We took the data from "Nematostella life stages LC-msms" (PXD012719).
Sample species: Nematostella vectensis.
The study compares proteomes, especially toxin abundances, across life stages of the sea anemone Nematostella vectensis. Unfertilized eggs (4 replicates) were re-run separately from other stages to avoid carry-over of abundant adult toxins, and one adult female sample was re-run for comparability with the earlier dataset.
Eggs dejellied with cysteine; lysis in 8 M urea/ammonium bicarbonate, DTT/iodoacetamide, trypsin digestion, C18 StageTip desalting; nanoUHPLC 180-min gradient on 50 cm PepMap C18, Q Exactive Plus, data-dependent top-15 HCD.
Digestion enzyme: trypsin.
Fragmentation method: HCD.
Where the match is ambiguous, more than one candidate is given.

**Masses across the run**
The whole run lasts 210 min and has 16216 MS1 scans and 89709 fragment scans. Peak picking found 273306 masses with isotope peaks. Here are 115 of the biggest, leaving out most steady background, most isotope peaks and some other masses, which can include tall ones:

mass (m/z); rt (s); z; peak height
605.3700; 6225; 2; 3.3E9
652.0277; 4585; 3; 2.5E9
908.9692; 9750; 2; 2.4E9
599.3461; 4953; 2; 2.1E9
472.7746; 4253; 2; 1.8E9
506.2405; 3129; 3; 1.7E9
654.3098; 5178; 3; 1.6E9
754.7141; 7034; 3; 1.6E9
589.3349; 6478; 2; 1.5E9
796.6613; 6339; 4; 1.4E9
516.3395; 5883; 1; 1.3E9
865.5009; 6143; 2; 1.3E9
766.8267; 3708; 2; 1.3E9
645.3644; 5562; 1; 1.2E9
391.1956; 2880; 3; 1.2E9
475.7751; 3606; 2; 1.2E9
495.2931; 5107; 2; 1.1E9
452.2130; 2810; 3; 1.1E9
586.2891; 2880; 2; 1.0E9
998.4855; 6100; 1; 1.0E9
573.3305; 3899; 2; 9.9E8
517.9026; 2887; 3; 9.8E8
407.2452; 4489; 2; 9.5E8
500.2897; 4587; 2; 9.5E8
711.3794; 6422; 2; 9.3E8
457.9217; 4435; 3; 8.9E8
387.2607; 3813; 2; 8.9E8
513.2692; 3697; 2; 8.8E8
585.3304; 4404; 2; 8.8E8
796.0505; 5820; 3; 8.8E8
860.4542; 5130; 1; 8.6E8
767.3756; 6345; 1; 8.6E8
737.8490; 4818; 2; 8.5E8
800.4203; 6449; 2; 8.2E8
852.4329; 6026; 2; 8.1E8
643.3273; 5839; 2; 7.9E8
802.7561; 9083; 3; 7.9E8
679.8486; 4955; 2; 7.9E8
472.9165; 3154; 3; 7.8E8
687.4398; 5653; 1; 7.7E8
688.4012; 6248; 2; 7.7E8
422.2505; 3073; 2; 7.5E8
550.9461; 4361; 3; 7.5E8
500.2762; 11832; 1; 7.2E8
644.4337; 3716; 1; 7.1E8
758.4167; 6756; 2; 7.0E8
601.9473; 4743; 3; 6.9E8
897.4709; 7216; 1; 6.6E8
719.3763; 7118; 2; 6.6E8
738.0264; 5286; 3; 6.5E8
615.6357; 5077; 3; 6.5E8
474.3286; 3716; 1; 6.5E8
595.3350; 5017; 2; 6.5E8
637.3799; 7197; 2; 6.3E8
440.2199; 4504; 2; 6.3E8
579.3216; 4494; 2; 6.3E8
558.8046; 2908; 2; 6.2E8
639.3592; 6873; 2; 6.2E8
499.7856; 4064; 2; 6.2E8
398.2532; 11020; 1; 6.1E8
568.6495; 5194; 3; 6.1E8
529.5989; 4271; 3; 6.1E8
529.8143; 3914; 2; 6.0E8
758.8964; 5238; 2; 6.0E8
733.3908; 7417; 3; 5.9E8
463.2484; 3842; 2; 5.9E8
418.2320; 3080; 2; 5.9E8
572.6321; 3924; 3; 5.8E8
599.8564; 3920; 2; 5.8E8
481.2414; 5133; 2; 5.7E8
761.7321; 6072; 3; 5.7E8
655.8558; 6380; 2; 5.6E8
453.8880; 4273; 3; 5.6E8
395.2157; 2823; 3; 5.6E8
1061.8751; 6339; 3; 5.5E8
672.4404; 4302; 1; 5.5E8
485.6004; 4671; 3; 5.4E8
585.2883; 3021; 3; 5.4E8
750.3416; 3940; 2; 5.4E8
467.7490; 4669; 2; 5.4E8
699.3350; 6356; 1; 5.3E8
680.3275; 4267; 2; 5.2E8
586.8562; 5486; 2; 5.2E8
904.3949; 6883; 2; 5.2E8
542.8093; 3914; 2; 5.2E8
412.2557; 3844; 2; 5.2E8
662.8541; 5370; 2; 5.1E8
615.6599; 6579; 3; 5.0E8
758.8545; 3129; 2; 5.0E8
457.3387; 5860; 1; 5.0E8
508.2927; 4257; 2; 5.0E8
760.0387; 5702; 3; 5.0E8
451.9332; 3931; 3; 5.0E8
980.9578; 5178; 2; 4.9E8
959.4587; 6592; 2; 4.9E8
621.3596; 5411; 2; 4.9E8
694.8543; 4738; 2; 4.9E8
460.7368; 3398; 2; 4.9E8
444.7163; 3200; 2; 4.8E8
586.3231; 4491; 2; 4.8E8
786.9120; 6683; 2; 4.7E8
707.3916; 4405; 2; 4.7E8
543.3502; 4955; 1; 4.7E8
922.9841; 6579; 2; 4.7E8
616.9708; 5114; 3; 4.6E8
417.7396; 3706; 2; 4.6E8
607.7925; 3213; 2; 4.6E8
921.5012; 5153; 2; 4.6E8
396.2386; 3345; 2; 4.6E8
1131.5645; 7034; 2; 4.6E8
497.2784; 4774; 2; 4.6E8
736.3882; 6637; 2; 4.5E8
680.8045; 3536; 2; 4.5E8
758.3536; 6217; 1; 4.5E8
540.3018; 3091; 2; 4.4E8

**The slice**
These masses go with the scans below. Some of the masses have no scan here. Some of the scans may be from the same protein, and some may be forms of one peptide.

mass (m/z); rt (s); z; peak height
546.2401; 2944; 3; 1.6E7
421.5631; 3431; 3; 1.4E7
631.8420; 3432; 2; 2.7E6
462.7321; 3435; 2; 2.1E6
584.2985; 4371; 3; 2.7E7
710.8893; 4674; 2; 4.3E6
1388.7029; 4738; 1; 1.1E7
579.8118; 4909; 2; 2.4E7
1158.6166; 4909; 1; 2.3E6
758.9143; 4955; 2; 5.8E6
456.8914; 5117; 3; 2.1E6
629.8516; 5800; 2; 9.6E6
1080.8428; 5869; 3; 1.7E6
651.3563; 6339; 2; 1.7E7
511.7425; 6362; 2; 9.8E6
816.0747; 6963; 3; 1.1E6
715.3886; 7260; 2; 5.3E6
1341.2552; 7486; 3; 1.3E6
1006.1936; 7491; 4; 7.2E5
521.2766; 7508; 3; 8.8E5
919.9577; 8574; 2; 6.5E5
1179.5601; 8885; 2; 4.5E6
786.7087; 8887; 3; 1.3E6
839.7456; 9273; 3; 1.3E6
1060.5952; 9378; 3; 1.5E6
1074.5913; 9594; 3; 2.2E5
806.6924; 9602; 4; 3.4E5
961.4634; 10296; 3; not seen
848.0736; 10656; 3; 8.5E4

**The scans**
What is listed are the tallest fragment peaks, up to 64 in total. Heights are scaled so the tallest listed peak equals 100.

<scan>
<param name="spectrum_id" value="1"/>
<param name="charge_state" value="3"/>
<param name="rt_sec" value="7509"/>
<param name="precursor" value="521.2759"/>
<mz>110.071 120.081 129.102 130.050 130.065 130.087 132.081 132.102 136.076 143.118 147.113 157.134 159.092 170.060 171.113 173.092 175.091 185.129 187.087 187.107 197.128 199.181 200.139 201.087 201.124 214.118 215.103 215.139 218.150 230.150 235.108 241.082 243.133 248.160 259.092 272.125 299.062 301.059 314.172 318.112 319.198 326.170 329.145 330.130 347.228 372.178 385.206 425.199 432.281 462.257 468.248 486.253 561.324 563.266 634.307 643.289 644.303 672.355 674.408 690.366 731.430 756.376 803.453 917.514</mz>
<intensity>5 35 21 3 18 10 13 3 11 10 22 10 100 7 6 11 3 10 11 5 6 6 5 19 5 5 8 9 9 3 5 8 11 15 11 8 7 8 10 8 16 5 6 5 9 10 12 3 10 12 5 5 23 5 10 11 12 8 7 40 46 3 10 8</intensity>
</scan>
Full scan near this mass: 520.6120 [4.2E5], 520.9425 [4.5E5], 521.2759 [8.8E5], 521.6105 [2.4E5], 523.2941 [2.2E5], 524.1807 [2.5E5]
Proposed peptide: MADVNLWGLVDVTK at M+1 - secure, 99%
From: Uncharacterized protein (NEMVEDRAFT_v1g123722, A7SMF0)
Peak assignments: 147.113 -> y1; 248.160 -> y2; 347.228 -> y3; 462.257 -> y4; 561.324 -> y5; 674.408 -> y6; 731.430 -> y7; 917.514 -> y8; 318.112 -> b3; 644.303 -> b6; 129.102 -> y1-18; 130.087 -> y1-17; 230.150 -> y2-18; 175.091 -> a2; 314.172 -> int(VDV); 329.145 -> int(DVN); 385.206 -> int(GLVD); 159.092 -> imm(W)

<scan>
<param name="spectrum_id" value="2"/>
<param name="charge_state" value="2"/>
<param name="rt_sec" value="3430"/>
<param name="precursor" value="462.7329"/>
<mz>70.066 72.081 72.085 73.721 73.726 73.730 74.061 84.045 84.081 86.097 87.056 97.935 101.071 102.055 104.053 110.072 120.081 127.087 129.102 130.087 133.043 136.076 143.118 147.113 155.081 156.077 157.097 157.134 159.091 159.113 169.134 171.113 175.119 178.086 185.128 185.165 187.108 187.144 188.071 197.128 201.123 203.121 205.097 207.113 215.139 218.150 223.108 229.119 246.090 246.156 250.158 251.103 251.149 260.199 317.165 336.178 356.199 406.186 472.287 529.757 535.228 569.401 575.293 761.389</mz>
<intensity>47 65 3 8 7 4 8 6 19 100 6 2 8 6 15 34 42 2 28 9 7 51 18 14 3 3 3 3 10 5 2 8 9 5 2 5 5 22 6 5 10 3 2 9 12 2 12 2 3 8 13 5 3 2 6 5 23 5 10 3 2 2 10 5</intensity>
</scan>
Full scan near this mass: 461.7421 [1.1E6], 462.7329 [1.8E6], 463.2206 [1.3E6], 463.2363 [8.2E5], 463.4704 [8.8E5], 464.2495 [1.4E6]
Proposed peptide: YSVGWNAK - secure, 98%
From: a variant or close relative of Uncharacterized protein (NEMVEDRAFT_v1g123722, A7SMF0)
Peak assignments: 147.113 -> y1; 218.150 -> y2; 575.293 -> y5; 761.389 -> y7; 251.103 -> b2; 129.102 -> y1-18; 130.087 -> y1-17; 201.123 -> y2-17; 223.108 -> a2; 72.081 -> imm(V); 84.081 -> imm(K-17); 87.056 -> imm(N); 136.076 -> imm(Y); 159.091 -> imm(W)

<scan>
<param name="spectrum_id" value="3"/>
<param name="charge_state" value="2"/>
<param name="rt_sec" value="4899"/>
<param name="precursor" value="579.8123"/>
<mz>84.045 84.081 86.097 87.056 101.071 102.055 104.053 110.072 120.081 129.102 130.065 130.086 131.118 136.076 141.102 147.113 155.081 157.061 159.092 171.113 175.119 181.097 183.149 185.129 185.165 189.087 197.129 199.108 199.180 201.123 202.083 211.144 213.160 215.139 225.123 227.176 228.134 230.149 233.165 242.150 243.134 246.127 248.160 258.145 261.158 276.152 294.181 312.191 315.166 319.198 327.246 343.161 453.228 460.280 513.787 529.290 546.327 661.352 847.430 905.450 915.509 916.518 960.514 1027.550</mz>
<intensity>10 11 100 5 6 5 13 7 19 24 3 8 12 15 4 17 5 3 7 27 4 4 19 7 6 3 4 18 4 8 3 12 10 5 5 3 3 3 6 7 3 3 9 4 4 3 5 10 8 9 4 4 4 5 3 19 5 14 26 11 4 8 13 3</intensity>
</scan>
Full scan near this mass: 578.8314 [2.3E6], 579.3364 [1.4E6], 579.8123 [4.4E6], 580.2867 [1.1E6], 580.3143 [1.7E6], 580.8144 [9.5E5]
Proposed peptide: TPLWDNIATK - secure, 99%
From: Uncharacterized protein (NEMVEDRAFT_v1g123722, A7SMF0)
Peak assignments: 147.113 -> y1; 248.160 -> y2; 319.198 -> y3; 546.327 -> y5; 661.352 -> y6; 847.430 -> y7; 960.514 -> y8; 529.290 -> y9(2+); 199.108 -> b2; 312.191 -> b3; 129.102 -> y1-18; 130.086 -> y1-17; 230.149 -> y2-18; 181.097 -> b2-18; 294.181 -> b3-18; 171.113 -> a2; 183.149 -> int(PL-28); 185.129 -> int(IA); 211.144 -> int(PL); 228.134 -> int(NI); 343.161 -> int(DNI); 84.081 -> imm(K-17); 86.097 -> imm(L/I); 87.056 -> imm(N); 159.092 -> imm(W)

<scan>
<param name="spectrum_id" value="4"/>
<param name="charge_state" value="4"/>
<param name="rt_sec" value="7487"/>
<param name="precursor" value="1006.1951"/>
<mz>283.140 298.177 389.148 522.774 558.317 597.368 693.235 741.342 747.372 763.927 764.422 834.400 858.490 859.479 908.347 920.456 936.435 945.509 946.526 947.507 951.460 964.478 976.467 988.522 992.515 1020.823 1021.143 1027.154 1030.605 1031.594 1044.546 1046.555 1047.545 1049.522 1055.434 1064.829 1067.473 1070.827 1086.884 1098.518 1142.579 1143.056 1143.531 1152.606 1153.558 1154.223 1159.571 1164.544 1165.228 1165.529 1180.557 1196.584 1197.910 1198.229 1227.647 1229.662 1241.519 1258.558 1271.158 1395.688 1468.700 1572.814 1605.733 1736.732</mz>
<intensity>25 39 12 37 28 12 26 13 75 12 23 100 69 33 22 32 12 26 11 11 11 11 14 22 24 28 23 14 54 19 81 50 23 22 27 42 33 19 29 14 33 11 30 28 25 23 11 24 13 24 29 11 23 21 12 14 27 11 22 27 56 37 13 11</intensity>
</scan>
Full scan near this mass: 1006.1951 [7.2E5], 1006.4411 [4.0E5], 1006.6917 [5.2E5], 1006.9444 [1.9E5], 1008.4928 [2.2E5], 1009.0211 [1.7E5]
Proposed peptide: TITGEEAGPDNDEYGWWFSKPDDSYDPLSPTELC[Carbamidomethyl]K at M+2 - uncertain, 55%
From: Serine hydrolase domain-containing protein (NEMVEDRAFT_v1g210684, A7SDP4), if the peptide is right
Peak assignments: 747.372 -> y6; 834.400 -> y7; 1044.546 -> y9; 522.774 -> y9(2+); 1159.571 -> y10; 976.467 -> y17(2+); 1055.434 -> y26(3+); 298.177 -> b3-18; 741.342 -> b8-18; 1067.473 -> b11-18; 693.235 -> int(PDDSYD)

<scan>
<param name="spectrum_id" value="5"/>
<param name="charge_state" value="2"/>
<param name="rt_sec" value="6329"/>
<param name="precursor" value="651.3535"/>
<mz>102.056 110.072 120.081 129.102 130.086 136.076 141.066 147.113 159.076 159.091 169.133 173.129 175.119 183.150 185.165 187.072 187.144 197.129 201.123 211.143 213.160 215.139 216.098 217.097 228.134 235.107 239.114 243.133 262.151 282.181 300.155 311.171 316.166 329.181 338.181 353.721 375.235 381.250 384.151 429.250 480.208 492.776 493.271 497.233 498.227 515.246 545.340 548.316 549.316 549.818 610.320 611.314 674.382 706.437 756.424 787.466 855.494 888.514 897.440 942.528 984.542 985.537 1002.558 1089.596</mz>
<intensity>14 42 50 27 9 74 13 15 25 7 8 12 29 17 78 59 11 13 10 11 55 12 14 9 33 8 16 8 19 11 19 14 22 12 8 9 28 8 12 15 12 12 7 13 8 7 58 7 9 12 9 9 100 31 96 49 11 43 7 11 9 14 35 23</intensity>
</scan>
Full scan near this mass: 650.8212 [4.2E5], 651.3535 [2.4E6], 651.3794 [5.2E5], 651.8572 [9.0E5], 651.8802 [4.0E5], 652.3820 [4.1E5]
Proposed peptide: GELNTIEGILSR - probable, 90%
From: Zinc finger ZPR1-type domain-containing protein (NEMVEDRAFT_v1g186301, A7S6J5)
Peak assignments: 175.119 -> y1; 262.151 -> y2; 375.235 -> y3; 545.340 -> y5; 674.382 -> y6; 787.466 -> y7; 888.514 -> y8; 1002.558 -> y9; 187.072 -> b2; 300.155 -> b3; 515.246 -> b5; 329.181 -> y6-17(2+); 984.542 -> y9-18; 985.537 -> y9-17; 492.776 -> y9-18(2+); 493.271 -> y9-17(2+); 549.316 -> y10-18(2+); 497.233 -> b5-18; 610.320 -> b6-18; 159.076 -> a2; 173.129 -> int(LS-28); 187.144 -> int(TI-28); 197.129 -> int(TI-18); 201.123 -> int(LS); 215.139 -> int(TI); 216.098 -> int(NT); 228.134 -> int(LN); 243.133 -> int(EL); 102.056 -> imm(E); 549.818 -> y10-18(2+) isotope

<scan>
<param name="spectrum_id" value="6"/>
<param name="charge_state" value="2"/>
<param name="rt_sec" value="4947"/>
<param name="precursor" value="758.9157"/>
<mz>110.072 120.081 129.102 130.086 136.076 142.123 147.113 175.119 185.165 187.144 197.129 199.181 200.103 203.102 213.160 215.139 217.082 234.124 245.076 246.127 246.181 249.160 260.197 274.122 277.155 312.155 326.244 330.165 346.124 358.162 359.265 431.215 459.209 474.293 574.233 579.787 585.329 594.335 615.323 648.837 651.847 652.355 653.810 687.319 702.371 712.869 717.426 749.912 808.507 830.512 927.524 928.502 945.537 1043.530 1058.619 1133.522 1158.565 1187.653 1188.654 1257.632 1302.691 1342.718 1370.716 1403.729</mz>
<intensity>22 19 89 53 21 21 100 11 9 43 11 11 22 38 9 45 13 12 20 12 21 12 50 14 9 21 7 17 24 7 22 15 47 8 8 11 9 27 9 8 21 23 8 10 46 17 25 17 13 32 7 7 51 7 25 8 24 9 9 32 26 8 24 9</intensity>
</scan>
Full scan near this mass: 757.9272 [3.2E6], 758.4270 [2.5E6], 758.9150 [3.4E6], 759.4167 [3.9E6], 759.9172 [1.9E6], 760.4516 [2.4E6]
Proposed peptide: ITDEIDLSRDVLK - secure, 99%
From: Zinc finger ZPR1-type domain-containing protein (NEMVEDRAFT_v1g186301, A7S6J5)
Peak assignments: 147.113 -> y1; 260.197 -> y2; 359.265 -> y3; 474.293 -> y4; 717.426 -> y6; 830.512 -> y7; 945.537 -> y8; 1058.619 -> y9; 1187.653 -> y10; 594.335 -> y10(2+); 1302.691 -> y11; 651.847 -> y11(2+); 1403.729 -> y12; 702.371 -> y12(2+); 215.139 -> b2; 330.165 -> b3; 459.209 -> b4; 687.319 -> b6; 1043.530 -> b9; 1158.565 -> b10; 579.787 -> b10(2+); 1257.632 -> b11; 1370.716 -> b12; 129.102 -> y1-18; 130.086 -> y1-17; 927.524 -> y8-18; 928.502 -> y8-17; 585.329 -> y10-18(2+); 197.129 -> b2-18; 312.155 -> b3-18; 187.144 -> a2; 431.215 -> a4; 1342.718 -> a12; 749.912 -> prec-18(2+); 185.165 -> int(VL-28); 213.160 -> int(VL); 217.082 -> int(TD); 245.076 -> int(DE); 346.124 -> int(TDE); 358.162 -> int(DEI); 652.355 -> y11(2+) isotope; 1188.654 -> y10 isotope

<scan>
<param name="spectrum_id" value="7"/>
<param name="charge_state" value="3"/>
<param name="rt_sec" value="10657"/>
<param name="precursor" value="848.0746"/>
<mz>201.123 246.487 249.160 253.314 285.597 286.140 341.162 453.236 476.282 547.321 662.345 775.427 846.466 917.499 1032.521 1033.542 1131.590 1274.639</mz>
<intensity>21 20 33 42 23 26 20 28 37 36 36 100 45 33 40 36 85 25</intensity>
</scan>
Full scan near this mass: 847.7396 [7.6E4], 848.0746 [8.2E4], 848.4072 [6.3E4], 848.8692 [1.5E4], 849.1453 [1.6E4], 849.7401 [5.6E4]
Proposed peptide: YIDMSSTAFYMVVDAAIDAITSR at M+2 - probable, 90%
From: Uncharacterized protein (NEMVEDRAFT_v1g123722, A7SMF0)
Peak assignments: 476.282 -> y4; 547.321 -> y5; 662.345 -> y6; 775.427 -> y7; 846.466 -> y8; 917.499 -> y9; 1032.521 -> y10; 1131.590 -> y11; 249.160 -> a2; 286.140 -> int(VDA)

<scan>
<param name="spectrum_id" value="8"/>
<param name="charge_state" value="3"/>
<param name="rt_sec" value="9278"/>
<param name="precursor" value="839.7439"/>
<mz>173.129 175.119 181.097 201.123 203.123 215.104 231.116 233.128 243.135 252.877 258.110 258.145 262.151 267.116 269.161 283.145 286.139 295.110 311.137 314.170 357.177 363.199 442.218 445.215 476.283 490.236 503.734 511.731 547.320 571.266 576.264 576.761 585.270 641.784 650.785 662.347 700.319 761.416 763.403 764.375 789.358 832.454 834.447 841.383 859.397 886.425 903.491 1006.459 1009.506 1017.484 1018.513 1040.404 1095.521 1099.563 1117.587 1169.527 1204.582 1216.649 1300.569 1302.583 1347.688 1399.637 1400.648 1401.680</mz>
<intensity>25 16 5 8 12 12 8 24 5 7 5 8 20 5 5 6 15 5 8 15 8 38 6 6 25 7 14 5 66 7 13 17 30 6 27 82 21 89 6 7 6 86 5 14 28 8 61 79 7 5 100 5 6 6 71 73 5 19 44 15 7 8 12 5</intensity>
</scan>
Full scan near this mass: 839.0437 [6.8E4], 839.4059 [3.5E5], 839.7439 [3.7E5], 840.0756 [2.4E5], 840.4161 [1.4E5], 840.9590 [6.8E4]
Proposed peptide: FIHDSSTAFYMVVDAAVDAITSR at M+1 - secure, 99%
From: a variant or close relative of Uncharacterized protein (NEMVEDRAFT_v1g123722, A7SMF0)
Peak assignments: 175.119 -> y1; 262.151 -> y2; 363.199 -> y3; 476.283 -> y4; 547.320 -> y5; 662.347 -> y6; 761.416 -> y7; 832.454 -> y8; 903.491 -> y9; 1018.513 -> y10; 1117.587 -> y11; 1216.649 -> y12; 1347.688 -> y13; 859.397 -> b8; 1006.459 -> b9; 503.734 -> b9(2+); 1169.527 -> b10; 585.270 -> b10(2+); 1300.569 -> b11; 650.785 -> b11(2+); 1399.637 -> b12; 700.319 -> b12(2+); 841.383 -> b8-18; 576.264 -> b10-18(2+); 641.784 -> b11-18(2+); 203.123 -> int(MV-28); 215.104 -> int(VD); 231.116 -> int(MV); 258.110 -> int(DAA); 267.116 -> int(YM-28); 283.145 -> int(FY-28); 286.139 -> int(VDA); 295.110 -> int(YM); 311.137 -> int(FY); 314.170 -> int(VVD); 357.177 -> int(VDAA); 445.215 -> int(MVVD); 576.761 -> b10-18(2+) isotope; 1400.648 -> b12 isotope

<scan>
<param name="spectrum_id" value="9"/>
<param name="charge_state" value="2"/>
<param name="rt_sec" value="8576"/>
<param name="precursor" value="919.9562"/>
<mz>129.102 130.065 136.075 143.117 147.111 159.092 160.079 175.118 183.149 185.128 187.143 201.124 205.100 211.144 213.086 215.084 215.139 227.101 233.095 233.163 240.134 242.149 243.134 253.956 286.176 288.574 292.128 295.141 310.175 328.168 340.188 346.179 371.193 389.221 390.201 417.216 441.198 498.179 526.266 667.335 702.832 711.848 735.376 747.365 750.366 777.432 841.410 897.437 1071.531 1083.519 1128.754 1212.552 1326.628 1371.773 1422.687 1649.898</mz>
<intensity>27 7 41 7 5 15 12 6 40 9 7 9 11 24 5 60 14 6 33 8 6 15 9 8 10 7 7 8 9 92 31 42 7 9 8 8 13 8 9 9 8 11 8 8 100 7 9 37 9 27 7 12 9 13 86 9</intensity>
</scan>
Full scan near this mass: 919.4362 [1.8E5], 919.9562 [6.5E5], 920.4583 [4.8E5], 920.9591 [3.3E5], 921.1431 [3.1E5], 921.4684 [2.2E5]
Proposed peptide: MTLAPLEWFPLDDYK - secure, 99%
From: Uncharacterized protein (NEMVEDRAFT_v1g123722, A7SMF0)
Peak assignments: 147.111 -> y1; 310.175 -> y2; 750.366 -> y6; 897.437 -> y7; 1083.519 -> y8; 1212.552 -> y9; 1422.687 -> y11; 711.848 -> y11(2+); 747.365 -> y12(2+); 233.095 -> b2; 346.179 -> b3; 417.216 -> b4; 129.102 -> y1-18; 215.084 -> b2-18; 328.168 -> b3-18; 1071.531 -> b9-18; 205.100 -> a2; 389.221 -> a4; 183.149 -> int(PL-28); 185.128 -> int(LA); 187.143 -> int(TL-28); 211.144 -> int(PL); 215.139 -> int(TL); 243.134 -> int(LE); 286.176 -> int(TLA); 340.188 -> int(PLE); 441.198 -> int(PLDD); 526.266 -> int(PLEW); 136.075 -> imm(Y); 159.092 -> imm(W)

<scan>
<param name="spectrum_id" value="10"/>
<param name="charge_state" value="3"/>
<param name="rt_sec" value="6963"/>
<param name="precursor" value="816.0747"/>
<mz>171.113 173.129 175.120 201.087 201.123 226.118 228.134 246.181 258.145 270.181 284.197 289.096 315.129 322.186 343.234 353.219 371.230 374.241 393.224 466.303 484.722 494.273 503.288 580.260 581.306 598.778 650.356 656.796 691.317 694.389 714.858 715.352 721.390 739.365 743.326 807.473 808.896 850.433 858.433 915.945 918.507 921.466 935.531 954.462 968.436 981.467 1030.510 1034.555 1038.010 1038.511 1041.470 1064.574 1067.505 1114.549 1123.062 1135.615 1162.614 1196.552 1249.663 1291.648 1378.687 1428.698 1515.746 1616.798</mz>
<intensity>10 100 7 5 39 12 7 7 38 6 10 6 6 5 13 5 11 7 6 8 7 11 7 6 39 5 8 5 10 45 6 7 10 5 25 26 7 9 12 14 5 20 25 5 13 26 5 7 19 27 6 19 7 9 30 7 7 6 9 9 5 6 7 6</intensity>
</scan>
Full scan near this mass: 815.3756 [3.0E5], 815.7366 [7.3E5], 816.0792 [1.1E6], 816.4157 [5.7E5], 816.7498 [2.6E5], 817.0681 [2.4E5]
Proposed peptide: TVGLLMDVTSHEQIAEAFEQVK at M+1 - probable, 90%
From: Uncharacterized protein (NEMVEDRAFT_v1g123722, A7SMF0)
Peak assignments: 246.181 -> y2; 374.241 -> y3; 503.288 -> y4; 650.356 -> y5; 721.390 -> y6; 850.433 -> y7; 921.466 -> y8; 1034.555 -> y9; 1162.614 -> y10; 1291.648 -> y11; 1428.698 -> y12; 714.858 -> y12(2+); 1515.746 -> y13; 1616.798 -> y14; 808.896 -> y14(2+); 858.433 -> y15(2+); 915.945 -> y16(2+); 981.467 -> y17(2+); 1038.010 -> y18(2+); 1123.062 -> y20(2+); 201.123 -> b2; 258.145 -> b3; 371.230 -> b4; 1114.549 -> y20-17(2+); 353.219 -> b4-18; 466.303 -> b5-18; 173.129 -> a2; 343.234 -> a4; 171.113 -> int(GL); 201.087 -> int(AE); 228.134 -> int(QV); 270.181 -> int(VGL); 284.197 -> int(GLL); 1038.511 -> y18(2+) isotope

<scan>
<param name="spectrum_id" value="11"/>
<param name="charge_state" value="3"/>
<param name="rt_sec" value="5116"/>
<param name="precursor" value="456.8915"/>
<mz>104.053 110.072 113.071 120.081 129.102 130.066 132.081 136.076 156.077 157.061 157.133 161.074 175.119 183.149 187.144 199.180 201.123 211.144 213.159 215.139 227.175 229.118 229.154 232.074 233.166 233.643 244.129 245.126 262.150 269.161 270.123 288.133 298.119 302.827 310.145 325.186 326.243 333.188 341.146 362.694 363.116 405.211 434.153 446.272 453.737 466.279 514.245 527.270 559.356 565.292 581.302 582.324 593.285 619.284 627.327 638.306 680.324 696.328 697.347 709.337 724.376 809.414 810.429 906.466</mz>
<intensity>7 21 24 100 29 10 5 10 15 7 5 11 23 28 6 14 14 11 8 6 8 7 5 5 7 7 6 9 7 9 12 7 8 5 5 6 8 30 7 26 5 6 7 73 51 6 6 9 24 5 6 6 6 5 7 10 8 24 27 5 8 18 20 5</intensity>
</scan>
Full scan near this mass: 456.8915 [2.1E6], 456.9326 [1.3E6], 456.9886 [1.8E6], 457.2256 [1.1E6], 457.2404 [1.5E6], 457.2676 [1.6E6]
Proposed peptide: EWFPLDDYKR - secure, 99%
From: Uncharacterized protein (NEMVEDRAFT_v1g123722, A7SMF0)
Peak assignments: 175.119 -> y1; 466.279 -> y3; 233.643 -> y3(2+); 581.302 -> y4; 696.328 -> y5; 809.414 -> y6; 405.211 -> y6(2+); 906.466 -> y7; 453.737 -> y7(2+); 302.827 -> y7(3+); 527.270 -> y8(2+); 298.119 -> b2-18; 288.133 -> a2; 120.081 -> imm(F); 136.076 -> imm(Y)

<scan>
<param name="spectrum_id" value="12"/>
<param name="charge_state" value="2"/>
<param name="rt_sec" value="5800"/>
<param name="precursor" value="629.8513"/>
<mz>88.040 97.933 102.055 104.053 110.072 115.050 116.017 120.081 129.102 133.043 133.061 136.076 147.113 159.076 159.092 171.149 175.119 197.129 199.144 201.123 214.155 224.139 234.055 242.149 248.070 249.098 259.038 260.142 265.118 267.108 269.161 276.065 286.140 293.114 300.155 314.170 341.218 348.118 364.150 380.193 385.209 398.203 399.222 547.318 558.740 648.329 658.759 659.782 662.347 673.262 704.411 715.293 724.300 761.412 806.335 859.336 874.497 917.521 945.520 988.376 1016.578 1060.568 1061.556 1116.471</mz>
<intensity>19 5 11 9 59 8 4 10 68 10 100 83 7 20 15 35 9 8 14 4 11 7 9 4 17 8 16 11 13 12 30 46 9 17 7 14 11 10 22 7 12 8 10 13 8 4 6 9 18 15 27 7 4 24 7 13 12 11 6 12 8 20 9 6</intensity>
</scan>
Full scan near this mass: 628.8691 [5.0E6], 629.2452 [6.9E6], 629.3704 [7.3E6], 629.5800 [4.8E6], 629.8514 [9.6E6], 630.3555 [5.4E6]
Proposed peptide: VVDALVDAITSR - secure, 99%
From: a variant or close relative of Uncharacterized protein (NEMVEDRAFT_v1g123722, A7SMF0)
Peak assignments: 175.119 -> y1; 547.318 -> y5; 662.347 -> y6; 761.412 -> y7; 874.497 -> y8; 1060.568 -> y10; 199.144 -> b2; 314.170 -> b3; 385.209 -> b4; 171.149 -> a2; 88.040 -> imm(D)

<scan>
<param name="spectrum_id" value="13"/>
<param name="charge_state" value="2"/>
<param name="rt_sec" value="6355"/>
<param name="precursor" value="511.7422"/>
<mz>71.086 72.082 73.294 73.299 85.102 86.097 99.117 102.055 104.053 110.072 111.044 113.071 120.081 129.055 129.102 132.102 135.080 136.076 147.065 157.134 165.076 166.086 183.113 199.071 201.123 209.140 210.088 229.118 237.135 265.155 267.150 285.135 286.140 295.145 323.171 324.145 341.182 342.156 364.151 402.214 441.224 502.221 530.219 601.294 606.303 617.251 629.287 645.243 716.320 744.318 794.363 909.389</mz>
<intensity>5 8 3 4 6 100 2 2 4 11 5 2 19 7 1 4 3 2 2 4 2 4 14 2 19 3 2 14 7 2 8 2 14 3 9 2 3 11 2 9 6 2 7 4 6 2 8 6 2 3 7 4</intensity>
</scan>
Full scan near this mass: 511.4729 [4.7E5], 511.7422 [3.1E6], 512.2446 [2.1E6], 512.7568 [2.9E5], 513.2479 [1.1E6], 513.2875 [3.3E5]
Proposed peptide: LDGMGFHVF - secure, 99%
From: Uncharacterized protein (NEMVEDRAFT_v1g123722, A7SMF0)
Peak assignments: 166.086 -> y1; 265.155 -> y2; 402.214 -> y3; 606.303 -> y5; 794.363 -> y7; 909.389 -> y8; 229.118 -> b2; 286.140 -> b3; 201.123 -> a2; 209.140 -> int(HV-28); 237.135 -> int(HV); 285.135 -> int(FH); 342.156 -> int(GFH); 441.224 -> int(GFHV); 72.082 -> imm(V); 86.097 -> imm(L/I); 104.053 -> imm(M); 110.072 -> imm(H); 120.081 -> imm(F)

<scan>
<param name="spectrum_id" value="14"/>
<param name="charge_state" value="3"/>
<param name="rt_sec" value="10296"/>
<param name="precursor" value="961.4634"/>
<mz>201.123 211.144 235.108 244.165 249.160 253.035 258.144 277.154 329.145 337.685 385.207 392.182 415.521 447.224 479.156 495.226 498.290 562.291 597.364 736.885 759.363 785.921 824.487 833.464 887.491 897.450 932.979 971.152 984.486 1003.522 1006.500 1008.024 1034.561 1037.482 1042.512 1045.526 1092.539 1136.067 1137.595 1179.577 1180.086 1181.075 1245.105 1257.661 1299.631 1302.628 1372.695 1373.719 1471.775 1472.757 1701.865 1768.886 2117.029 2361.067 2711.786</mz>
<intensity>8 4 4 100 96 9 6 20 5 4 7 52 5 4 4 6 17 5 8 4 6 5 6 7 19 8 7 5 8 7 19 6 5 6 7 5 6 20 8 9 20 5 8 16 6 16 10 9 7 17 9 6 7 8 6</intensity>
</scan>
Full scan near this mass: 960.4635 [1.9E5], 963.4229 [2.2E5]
Proposed peptide: YIDMSSTAFYMVVDAAIDAITSRDPK at M+2 - secure, 99%
From: Uncharacterized protein (NEMVEDRAFT_v1g123722, A7SMF0)
Peak assignments: 244.165 -> y2; 887.491 -> y8; 1257.661 -> y12; 1372.695 -> y13; 1471.775 -> y14; 785.921 -> y15(2+); 1701.865 -> y16; 932.979 -> y17(2+); 1006.500 -> y18(2+); 1092.539 -> y20(2+); 1136.067 -> y21(2+); 1179.577 -> y22(2+); 1245.105 -> y23(2+); 1302.628 -> y24(2+); 277.154 -> b2; 392.182 -> b3; 249.160 -> a2; 385.207 -> int(VVDA); 1180.086 -> y22(2+) isotope

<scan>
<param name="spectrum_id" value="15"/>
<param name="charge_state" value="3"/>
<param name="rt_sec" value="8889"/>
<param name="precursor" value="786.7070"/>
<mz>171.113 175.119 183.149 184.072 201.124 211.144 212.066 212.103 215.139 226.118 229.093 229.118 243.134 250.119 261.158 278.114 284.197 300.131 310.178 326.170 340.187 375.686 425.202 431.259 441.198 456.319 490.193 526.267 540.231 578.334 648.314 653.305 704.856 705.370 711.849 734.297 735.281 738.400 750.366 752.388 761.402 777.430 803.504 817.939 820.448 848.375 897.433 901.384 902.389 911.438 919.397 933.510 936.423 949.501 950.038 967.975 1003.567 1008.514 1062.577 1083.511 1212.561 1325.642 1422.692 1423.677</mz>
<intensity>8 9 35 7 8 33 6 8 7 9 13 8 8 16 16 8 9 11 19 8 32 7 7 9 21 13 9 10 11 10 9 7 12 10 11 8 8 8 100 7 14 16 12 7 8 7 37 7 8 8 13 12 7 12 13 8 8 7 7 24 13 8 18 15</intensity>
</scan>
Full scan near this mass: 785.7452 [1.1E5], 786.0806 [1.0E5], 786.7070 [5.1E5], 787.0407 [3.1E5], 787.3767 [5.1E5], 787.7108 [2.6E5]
Relative to scan 9, this peptide measures about 519.20 Da heavier. The peaks in common include that scan's y2, y6, y7, y8, y9, y11 and y11(2+). Moved by the same mass: that scan's b4 to 936.423 (b9 here).
Proposed peptide: NNAGYMTLAPLEWFPLDDYK - secure, 99%
From: Uncharacterized protein (NEMVEDRAFT_v1g123722, A7SMF0)
Peak assignments: 310.178 -> y2; 425.202 -> y3; 540.231 -> y4; 750.366 -> y6; 375.686 -> y6(2+); 897.433 -> y7; 1083.511 -> y8; 1212.561 -> y9; 1325.642 -> y10; 1422.692 -> y11; 711.849 -> y11(2+); 229.093 -> b2; 300.131 -> b3; 936.423 -> b9; 911.438 -> y15-17(2+); 212.066 -> b2-17; 734.297 -> b7-18; 735.281 -> b7-17; 919.397 -> b9-17; 183.149 -> int(PL-28); 201.124 -> int(LD-28); 211.144 -> int(PL); 215.139 -> int(TL); 229.118 -> int(LD); 243.134 -> int(LE); 326.170 -> int(PLD); 340.187 -> int(PLE); 441.198 -> int(PLDD); 526.267 -> int(PLEW)

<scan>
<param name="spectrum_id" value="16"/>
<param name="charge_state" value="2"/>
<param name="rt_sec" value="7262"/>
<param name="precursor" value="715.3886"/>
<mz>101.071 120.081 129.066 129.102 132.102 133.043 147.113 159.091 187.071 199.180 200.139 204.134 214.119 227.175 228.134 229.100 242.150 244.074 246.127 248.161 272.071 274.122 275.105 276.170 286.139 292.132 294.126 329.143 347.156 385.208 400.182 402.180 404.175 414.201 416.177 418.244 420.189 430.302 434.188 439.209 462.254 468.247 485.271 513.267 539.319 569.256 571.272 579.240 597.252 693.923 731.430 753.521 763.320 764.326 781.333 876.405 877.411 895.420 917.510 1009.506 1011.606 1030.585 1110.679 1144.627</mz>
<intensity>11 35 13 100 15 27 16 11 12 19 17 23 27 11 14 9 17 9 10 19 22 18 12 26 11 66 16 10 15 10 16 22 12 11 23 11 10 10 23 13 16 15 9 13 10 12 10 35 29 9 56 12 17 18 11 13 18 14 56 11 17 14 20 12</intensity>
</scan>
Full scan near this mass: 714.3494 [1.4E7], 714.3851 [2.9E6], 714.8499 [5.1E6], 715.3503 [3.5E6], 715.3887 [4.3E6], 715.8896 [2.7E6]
Proposed peptide: ADVNLWGLVDVTK - secure, 99%
From: Uncharacterized protein (NEMVEDRAFT_v1g123722, A7SMF0)
Peak assignments: 147.113 -> y1; 248.161 -> y2; 462.254 -> y4; 731.430 -> y7; 917.510 -> y8; 1030.585 -> y9; 1144.627 -> y10; 187.071 -> b2; 286.139 -> b3; 400.182 -> b4; 513.267 -> b5; 129.102 -> y1-18; 485.271 -> a5; 329.143 -> int(DVN); 385.208 -> int(GLVD); 159.091 -> imm(W)

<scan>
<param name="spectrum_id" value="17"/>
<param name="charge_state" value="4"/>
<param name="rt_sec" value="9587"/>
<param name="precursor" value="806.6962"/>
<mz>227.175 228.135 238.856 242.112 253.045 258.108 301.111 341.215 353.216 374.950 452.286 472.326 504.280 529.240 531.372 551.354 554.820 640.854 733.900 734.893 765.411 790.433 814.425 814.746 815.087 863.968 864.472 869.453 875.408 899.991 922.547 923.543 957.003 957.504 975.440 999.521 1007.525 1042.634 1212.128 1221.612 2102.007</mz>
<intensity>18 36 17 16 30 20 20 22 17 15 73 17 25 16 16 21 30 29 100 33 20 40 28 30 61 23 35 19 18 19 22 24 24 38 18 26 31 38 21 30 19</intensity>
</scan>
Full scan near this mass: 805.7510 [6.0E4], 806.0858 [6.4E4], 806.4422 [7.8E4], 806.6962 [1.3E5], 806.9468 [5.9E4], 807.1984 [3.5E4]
Proposed peptide: VVSILGVLPSGWTDAFLWTAWPRPSPLGAK at M+2 - probable, 90%
From: Uncharacterized protein (NEMVEDRAFT_v1g123722, A7SMF0)
Peak assignments: 922.547 -> y9; 554.820 -> y10(2+); 640.854 -> y12(2+); 733.900 -> y13(2+); 790.433 -> y14(2+); 863.968 -> y15(2+); 957.003 -> y17(2+); 1007.525 -> y18(2+); 814.425 -> y22(3+); 734.893 -> y27(4+); 1212.128 -> y22-18(2+); 551.354 -> b6-18; 242.112 -> int(PSG); 529.240 -> int(PSGWT); 864.472 -> y15(2+) isotope; 923.543 -> y9 isotope; 957.504 -> y17(2+) isotope

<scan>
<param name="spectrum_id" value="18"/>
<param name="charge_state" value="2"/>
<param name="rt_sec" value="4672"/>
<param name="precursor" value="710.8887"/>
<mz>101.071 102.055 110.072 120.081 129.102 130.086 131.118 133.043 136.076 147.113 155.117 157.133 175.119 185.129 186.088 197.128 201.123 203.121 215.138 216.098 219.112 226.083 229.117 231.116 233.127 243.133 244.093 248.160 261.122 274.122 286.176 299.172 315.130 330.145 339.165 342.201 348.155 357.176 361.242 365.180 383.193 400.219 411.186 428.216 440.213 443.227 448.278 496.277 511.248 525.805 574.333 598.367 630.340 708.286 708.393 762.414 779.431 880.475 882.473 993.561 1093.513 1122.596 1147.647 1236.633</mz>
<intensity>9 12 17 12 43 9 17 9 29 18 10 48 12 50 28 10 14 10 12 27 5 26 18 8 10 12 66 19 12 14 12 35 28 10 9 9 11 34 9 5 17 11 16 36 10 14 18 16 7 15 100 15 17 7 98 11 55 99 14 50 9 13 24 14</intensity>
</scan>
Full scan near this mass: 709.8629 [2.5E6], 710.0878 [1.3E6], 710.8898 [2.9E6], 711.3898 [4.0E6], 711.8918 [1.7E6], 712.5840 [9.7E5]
Proposed peptide: IANELTAPYSITK - secure, 99%
From: Uncharacterized protein (NEMVEDRAFT_v1g123722, A7SMF0)
Peak assignments: 147.113 -> y1; 248.160 -> y2; 361.242 -> y3; 448.278 -> y4; 708.393 -> y6; 779.431 -> y7; 880.475 -> y8; 993.561 -> y9; 1122.596 -> y10; 1236.633 -> y11; 185.129 -> b2; 299.172 -> b3; 428.216 -> b4; 129.102 -> y1-18; 130.086 -> y1-17; 762.414 -> y7-17; 411.186 -> b4-17; 157.133 -> a2; 400.219 -> a4; 186.088 -> int(AN); 197.128 -> int(LT-18); 201.123 -> int(SI); 215.138 -> int(LT); 216.098 -> int(NE-28); 226.083 -> int(NE-18); 233.127 -> int(PY-28); 243.133 -> int(EL); 244.093 -> int(NE); 261.122 -> int(PY); 286.176 -> int(LTA); 315.130 -> int(ANE); 330.145 -> int(PYS-18); 339.165 -> int(NEL-18); 348.155 -> int(PYS); 357.176 -> int(NEL); 102.055 -> imm(E); 136.076 -> imm(Y)

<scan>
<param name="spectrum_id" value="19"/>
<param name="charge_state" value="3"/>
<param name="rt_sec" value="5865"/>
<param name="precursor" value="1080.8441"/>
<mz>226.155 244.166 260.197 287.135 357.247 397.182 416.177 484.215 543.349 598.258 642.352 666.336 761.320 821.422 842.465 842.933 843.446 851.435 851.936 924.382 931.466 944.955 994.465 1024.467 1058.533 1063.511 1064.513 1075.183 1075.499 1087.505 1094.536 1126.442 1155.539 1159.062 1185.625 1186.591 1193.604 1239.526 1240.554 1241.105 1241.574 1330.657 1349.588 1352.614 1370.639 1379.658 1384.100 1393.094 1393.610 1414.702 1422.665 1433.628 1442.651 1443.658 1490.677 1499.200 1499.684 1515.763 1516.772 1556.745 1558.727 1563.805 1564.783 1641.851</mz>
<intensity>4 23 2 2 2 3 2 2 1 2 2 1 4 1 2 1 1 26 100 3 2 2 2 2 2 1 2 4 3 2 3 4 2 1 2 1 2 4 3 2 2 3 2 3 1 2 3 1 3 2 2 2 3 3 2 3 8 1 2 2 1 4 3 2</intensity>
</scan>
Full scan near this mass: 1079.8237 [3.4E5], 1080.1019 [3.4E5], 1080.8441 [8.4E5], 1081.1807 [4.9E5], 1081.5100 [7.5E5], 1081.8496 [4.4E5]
Proposed peptide: SATHSNYYSDIISC[Carbamidomethyl]PTLHVYGDTDSVIPK - secure, 99%
From: Serine hydrolase domain-containing protein (NEMVEDRAFT_v1g210684, A7SDP4)
Peak assignments: 244.166 -> y2; 357.247 -> y3; 543.349 -> y5; 931.466 -> y9; 1094.536 -> y10; 1193.604 -> y11; 1330.657 -> y12; 1641.851 -> y15; 821.422 -> y15(2+); 944.955 -> y17(2+); 1159.062 -> y21(2+); 1422.665 -> y25(2+); 994.465 -> y26(3+); 397.182 -> b4; 484.215 -> b5; 598.258 -> b6; 761.320 -> b7; 924.382 -> b8; 1126.442 -> b10; 1239.526 -> b11; 1352.614 -> b12; 1024.467 -> b18(2+); 1155.539 -> b20(2+); 1241.574 -> b22(2+); 1349.588 -> b24(2+); 1393.094 -> b25(2+); 1442.651 -> b26(2+); 1499.200 -> b27(2+); 226.155 -> y2-18; 1370.639 -> y24-17(2+); 1384.100 -> b25-18(2+); 1433.628 -> b26-18(2+); 1490.677 -> b27-17(2+); 1075.183 -> prec-17(3+)

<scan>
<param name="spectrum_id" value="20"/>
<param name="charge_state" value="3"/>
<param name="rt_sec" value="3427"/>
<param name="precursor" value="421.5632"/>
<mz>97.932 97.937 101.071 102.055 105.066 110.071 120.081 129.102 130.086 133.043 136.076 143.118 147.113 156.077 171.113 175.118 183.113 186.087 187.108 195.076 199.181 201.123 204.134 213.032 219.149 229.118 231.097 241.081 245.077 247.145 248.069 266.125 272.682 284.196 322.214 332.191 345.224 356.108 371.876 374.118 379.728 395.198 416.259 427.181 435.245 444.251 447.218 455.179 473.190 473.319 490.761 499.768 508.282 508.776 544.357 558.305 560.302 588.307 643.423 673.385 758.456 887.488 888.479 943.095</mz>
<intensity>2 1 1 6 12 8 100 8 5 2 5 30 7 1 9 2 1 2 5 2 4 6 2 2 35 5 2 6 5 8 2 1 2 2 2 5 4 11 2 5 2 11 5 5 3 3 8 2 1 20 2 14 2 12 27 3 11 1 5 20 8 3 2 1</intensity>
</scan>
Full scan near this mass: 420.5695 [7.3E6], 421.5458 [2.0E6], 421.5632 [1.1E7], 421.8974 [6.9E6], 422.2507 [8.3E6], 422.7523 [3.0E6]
Proposed peptide: FVEEDVAGLRK - secure, 99%
From: Uncharacterized protein (NEMVEDRAFT_v1g123722, A7SMF0)
Peak assignments: 147.113 -> y1; 473.319 -> y4; 544.357 -> y5; 272.682 -> y5(2+); 643.423 -> y6; 322.214 -> y6(2+); 758.456 -> y7; 379.728 -> y7(2+); 887.488 -> y8; 444.251 -> y8(2+); 508.776 -> y9(2+); 558.305 -> y10(2+); 247.145 -> b2; 129.102 -> y1-18; 130.086 -> y1-17; 435.245 -> y8-18(2+); 499.768 -> y9-18(2+); 219.149 -> a2; 143.118 -> int(VA-28); 171.113 -> int(VA); 201.123 -> int(VE-28); 229.118 -> int(VE); 245.077 -> int(ED); 356.108 -> int(EED-18); 374.118 -> int(EED); 473.190 -> int(VEED); 102.055 -> imm(E); 120.081 -> imm(F)

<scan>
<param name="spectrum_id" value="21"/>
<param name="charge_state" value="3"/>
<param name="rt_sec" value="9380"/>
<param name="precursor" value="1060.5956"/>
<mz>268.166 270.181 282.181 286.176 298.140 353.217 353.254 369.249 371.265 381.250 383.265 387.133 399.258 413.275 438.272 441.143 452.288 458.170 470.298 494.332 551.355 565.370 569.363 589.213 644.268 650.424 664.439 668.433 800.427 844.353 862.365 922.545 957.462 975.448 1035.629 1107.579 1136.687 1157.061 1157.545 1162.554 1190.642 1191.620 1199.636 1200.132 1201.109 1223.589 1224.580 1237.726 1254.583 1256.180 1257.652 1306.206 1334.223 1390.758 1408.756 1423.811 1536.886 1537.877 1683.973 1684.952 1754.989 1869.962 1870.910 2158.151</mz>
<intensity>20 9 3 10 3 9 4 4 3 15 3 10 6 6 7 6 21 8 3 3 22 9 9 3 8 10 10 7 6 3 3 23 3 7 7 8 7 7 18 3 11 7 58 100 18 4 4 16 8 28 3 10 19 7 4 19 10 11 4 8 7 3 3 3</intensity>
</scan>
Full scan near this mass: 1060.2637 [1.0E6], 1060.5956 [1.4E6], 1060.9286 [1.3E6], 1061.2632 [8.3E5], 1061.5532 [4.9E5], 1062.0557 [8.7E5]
Proposed peptide: VVSILGVLPSGWTDAFLWTTLPRPSPLGAK at M+1 - secure, 99%
From: a variant or close relative of Uncharacterized protein (NEMVEDRAFT_v1g123722, A7SMF0)
Peak assignments: 922.545 -> y9; 1035.629 -> y10; 1136.687 -> y11; 1237.726 -> y12; 1423.811 -> y13; 1536.886 -> y14; 1683.973 -> y15; 1754.989 -> y16; 1107.579 -> y20(2+); 1199.636 -> y22(2+); 1256.180 -> y23(2+); 1334.223 -> y25(2+); 1390.758 -> y26(2+); 286.176 -> b3; 399.258 -> b4; 569.363 -> b6; 668.433 -> b7; 268.166 -> b3-18; 381.250 -> b4-18; 494.332 -> b5-18; 551.355 -> b6-18; 650.424 -> b7-18; 371.265 -> a4; 270.181 -> int(LGV); 383.265 -> int(ILGV); 413.275 -> int(VSIL); 644.268 -> int(PSGWTD); 1200.132 -> y22(2+) isotope; 1537.877 -> y14 isotope

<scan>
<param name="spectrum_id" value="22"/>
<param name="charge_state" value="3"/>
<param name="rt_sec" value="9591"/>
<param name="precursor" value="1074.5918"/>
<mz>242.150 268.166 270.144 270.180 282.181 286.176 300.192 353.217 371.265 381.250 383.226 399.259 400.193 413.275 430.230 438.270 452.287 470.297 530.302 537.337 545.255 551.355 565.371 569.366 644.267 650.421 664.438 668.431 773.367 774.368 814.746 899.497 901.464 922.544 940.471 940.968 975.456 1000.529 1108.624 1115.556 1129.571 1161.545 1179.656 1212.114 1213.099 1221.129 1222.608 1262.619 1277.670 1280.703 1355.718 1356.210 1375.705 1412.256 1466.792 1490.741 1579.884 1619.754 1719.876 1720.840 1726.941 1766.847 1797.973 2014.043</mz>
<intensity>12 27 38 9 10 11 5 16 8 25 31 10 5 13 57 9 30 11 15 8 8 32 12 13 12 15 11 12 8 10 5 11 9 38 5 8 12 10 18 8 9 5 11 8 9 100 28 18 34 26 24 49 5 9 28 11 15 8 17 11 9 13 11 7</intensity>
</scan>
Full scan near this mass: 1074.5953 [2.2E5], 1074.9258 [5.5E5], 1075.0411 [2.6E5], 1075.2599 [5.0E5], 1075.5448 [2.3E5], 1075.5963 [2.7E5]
Proposed peptide: VVSILGVLPSGWTDAFLWTAWPRPSPLGAK - secure, 99%
From: Uncharacterized protein (NEMVEDRAFT_v1g123722, A7SMF0)
Peak assignments: 922.544 -> y9; 1108.624 -> y10; 1179.656 -> y11; 1280.703 -> y12; 1466.792 -> y13; 1579.884 -> y14; 1726.941 -> y15; 1797.973 -> y16; 899.497 -> y16(2+); 2014.043 -> y18; 1221.129 -> y22(2+); 1277.670 -> y23(2+); 1355.718 -> y25(2+); 1412.256 -> y26(2+); 286.176 -> b3; 399.259 -> b4; 569.366 -> b6; 668.431 -> b7; 1212.114 -> y22-18(2+); 268.166 -> b3-18; 381.250 -> b4-18; 551.355 -> b6-18; 650.421 -> b7-18; 371.265 -> a4; 242.150 -> int(LGA); 270.180 -> int(LGV); 282.181 -> int(VSI-18); 300.192 -> int(VSI); 413.275 -> int(VSIL); 644.267 -> int(PSGWTD); 1356.210 -> y25(2+) isotope

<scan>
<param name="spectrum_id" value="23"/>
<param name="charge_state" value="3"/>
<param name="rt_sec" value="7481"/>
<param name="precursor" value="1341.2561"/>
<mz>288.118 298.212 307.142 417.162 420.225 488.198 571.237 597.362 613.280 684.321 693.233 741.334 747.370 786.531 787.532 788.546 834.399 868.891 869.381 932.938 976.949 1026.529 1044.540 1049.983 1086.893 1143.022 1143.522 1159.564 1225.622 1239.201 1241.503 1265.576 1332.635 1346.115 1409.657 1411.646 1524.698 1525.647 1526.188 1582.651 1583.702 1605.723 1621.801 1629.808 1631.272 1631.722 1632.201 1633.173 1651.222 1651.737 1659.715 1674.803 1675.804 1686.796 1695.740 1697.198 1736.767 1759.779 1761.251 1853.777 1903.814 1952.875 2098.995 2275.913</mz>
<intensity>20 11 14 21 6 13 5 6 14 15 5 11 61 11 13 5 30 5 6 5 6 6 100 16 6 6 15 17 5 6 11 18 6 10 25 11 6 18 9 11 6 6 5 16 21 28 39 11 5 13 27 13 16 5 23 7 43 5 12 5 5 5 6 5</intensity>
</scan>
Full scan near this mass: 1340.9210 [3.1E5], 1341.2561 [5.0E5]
Proposed peptide: TITGEEAGPDNDEYGWWFSKPDDSYDPLSPTELC[Carbamidomethyl]K at M+2 - probable, 85%
From: Serine hydrolase domain-containing protein (NEMVEDRAFT_v1g210684, A7SDP4)
Peak assignments: 307.142 -> y2; 420.225 -> y3; 747.370 -> y6; 834.399 -> y7; 1044.540 -> y9; 1159.564 -> y10; 1409.657 -> y12; 1524.698 -> y13; 1736.767 -> y15; 868.891 -> y15(2+); 932.938 -> y16(2+); 2098.995 -> y18; 1049.983 -> y18(2+); 1143.022 -> y19(2+); 1346.115 -> y22(2+); 1582.651 -> y26(2+); 1659.715 -> y28(2+); 1759.779 -> y30(2+); 1026.529 -> y9-18; 1651.222 -> y28-17(2+); 613.280 -> b6-18; 684.321 -> b7-18; 741.334 -> b8-18; 288.118 -> int(TGE); 417.162 -> int(TGEE); 693.233 -> int(PDDSYD); 1143.522 -> y19(2+) isotope; 1651.737 -> y28-17(2+) isotope

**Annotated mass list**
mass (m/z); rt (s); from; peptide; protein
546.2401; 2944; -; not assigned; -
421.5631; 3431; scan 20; FVEEDVAGLRK; Uncharacterized protein (A7SMF0)
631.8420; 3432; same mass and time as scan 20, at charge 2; FVEEDVAGLRK; Uncharacterized protein (A7SMF0)
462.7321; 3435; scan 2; YSVGWNAK; a variant or close relative of Uncharacterized protein (A7SMF0)
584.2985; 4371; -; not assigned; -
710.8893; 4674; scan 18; IANELTAPYSITK; Uncharacterized protein (A7SMF0)
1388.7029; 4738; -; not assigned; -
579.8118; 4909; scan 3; TPLWDNIATK; Uncharacterized protein (A7SMF0)
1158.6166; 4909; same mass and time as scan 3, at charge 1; TPLWDNIATK; Uncharacterized protein (A7SMF0)
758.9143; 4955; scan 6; ITDEIDLSRDVLK; Zinc finger ZPR1-type domain-containing protein (A7S6J5)
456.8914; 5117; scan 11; EWFPLDDYKR; Uncharacterized protein (A7SMF0)
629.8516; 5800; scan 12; VVDALVDAITSR; a variant or close relative of Uncharacterized protein (A7SMF0)
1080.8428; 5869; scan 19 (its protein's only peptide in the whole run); SATHSNYYSDIISC[Carbamidomethyl]PTLHVYGDTDSVIPK; Serine hydrolase domain-containing protein (A7SDP4) (rests on one peptide)
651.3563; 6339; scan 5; GELNTIEGILSR; Zinc finger ZPR1-type domain-containing protein (A7S6J5)
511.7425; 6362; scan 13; LDGMGFHVF; Uncharacterized protein (A7SMF0)
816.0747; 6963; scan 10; TVGLLMDVTSHEQIAEAFEQVK at M+1; Uncharacterized protein (A7SMF0)
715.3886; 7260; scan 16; ADVNLWGLVDVTK; Uncharacterized protein (A7SMF0)
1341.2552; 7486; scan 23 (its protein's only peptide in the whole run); TITGEEAGPDNDEYGWWFSKPDDSYDPLSPTELC[Carbamidomethyl]K at M+2; Serine hydrolase domain-containing protein (A7SDP4) (rests on one peptide)
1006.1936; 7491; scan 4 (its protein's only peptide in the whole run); TITGEEAGPDNDEYGWWFSKPDDSYDPLSPTELC[Carbamidomethyl]K at M+2 (uncertain); Serine hydrolase domain-containing protein (A7SDP4), if the peptide is right (rests on one peptide)
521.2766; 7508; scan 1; MADVNLWGLVDVTK at M+1; Uncharacterized protein (A7SMF0)
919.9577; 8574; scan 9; MTLAPLEWFPLDDYK; Uncharacterized protein (A7SMF0)
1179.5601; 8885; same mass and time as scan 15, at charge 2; NNAGYMTLAPLEWFPLDDYK; Uncharacterized protein (A7SMF0)
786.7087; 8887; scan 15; NNAGYMTLAPLEWFPLDDYK; Uncharacterized protein (A7SMF0)
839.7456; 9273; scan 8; FIHDSSTAFYMVVDAAVDAITSR at M+1; a variant or close relative of Uncharacterized protein (A7SMF0)
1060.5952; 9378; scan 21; VVSILGVLPSGWTDAFLWTTLPRPSPLGAK at M+1; a variant or close relative of Uncharacterized protein (A7SMF0)
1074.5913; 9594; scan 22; VVSILGVLPSGWTDAFLWTAWPRPSPLGAK; Uncharacterized protein (A7SMF0)
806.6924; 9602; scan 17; VVSILGVLPSGWTDAFLWTAWPRPSPLGAK at M+2; Uncharacterized protein (A7SMF0)
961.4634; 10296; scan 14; YIDMSSTAFYMVVDAAIDAITSRDPK at M+2; Uncharacterized protein (A7SMF0)
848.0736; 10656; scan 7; YIDMSSTAFYMVVDAAIDAITSR at M+2; Uncharacterized protein (A7SMF0)

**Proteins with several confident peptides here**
- Scans 1, 2, 3, 7, 8, 9, 10, 11, 12, 13, 14, 15, 16, 17, 18, 20, 21 and 22: 17 peptides of Uncharacterized protein (NEMVEDRAFT_v1g123722, A7SMF0) or of its close relatives.
- Scans 5 and 6: 2 peptides of Zinc finger ZPR1-type domain-containing protein (NEMVEDRAFT_v1g186301, A7S6J5). These scans cover residues 118-129 and 298-310 of its 442 residues.
- Scans 19 and 23: 2 peptides of Serine hydrolase domain-containing protein (NEMVEDRAFT_v1g210684, A7SDP4). These scans cover residues 54-88 and 147-175 of its 219 residues. Scan 4 may belong here too.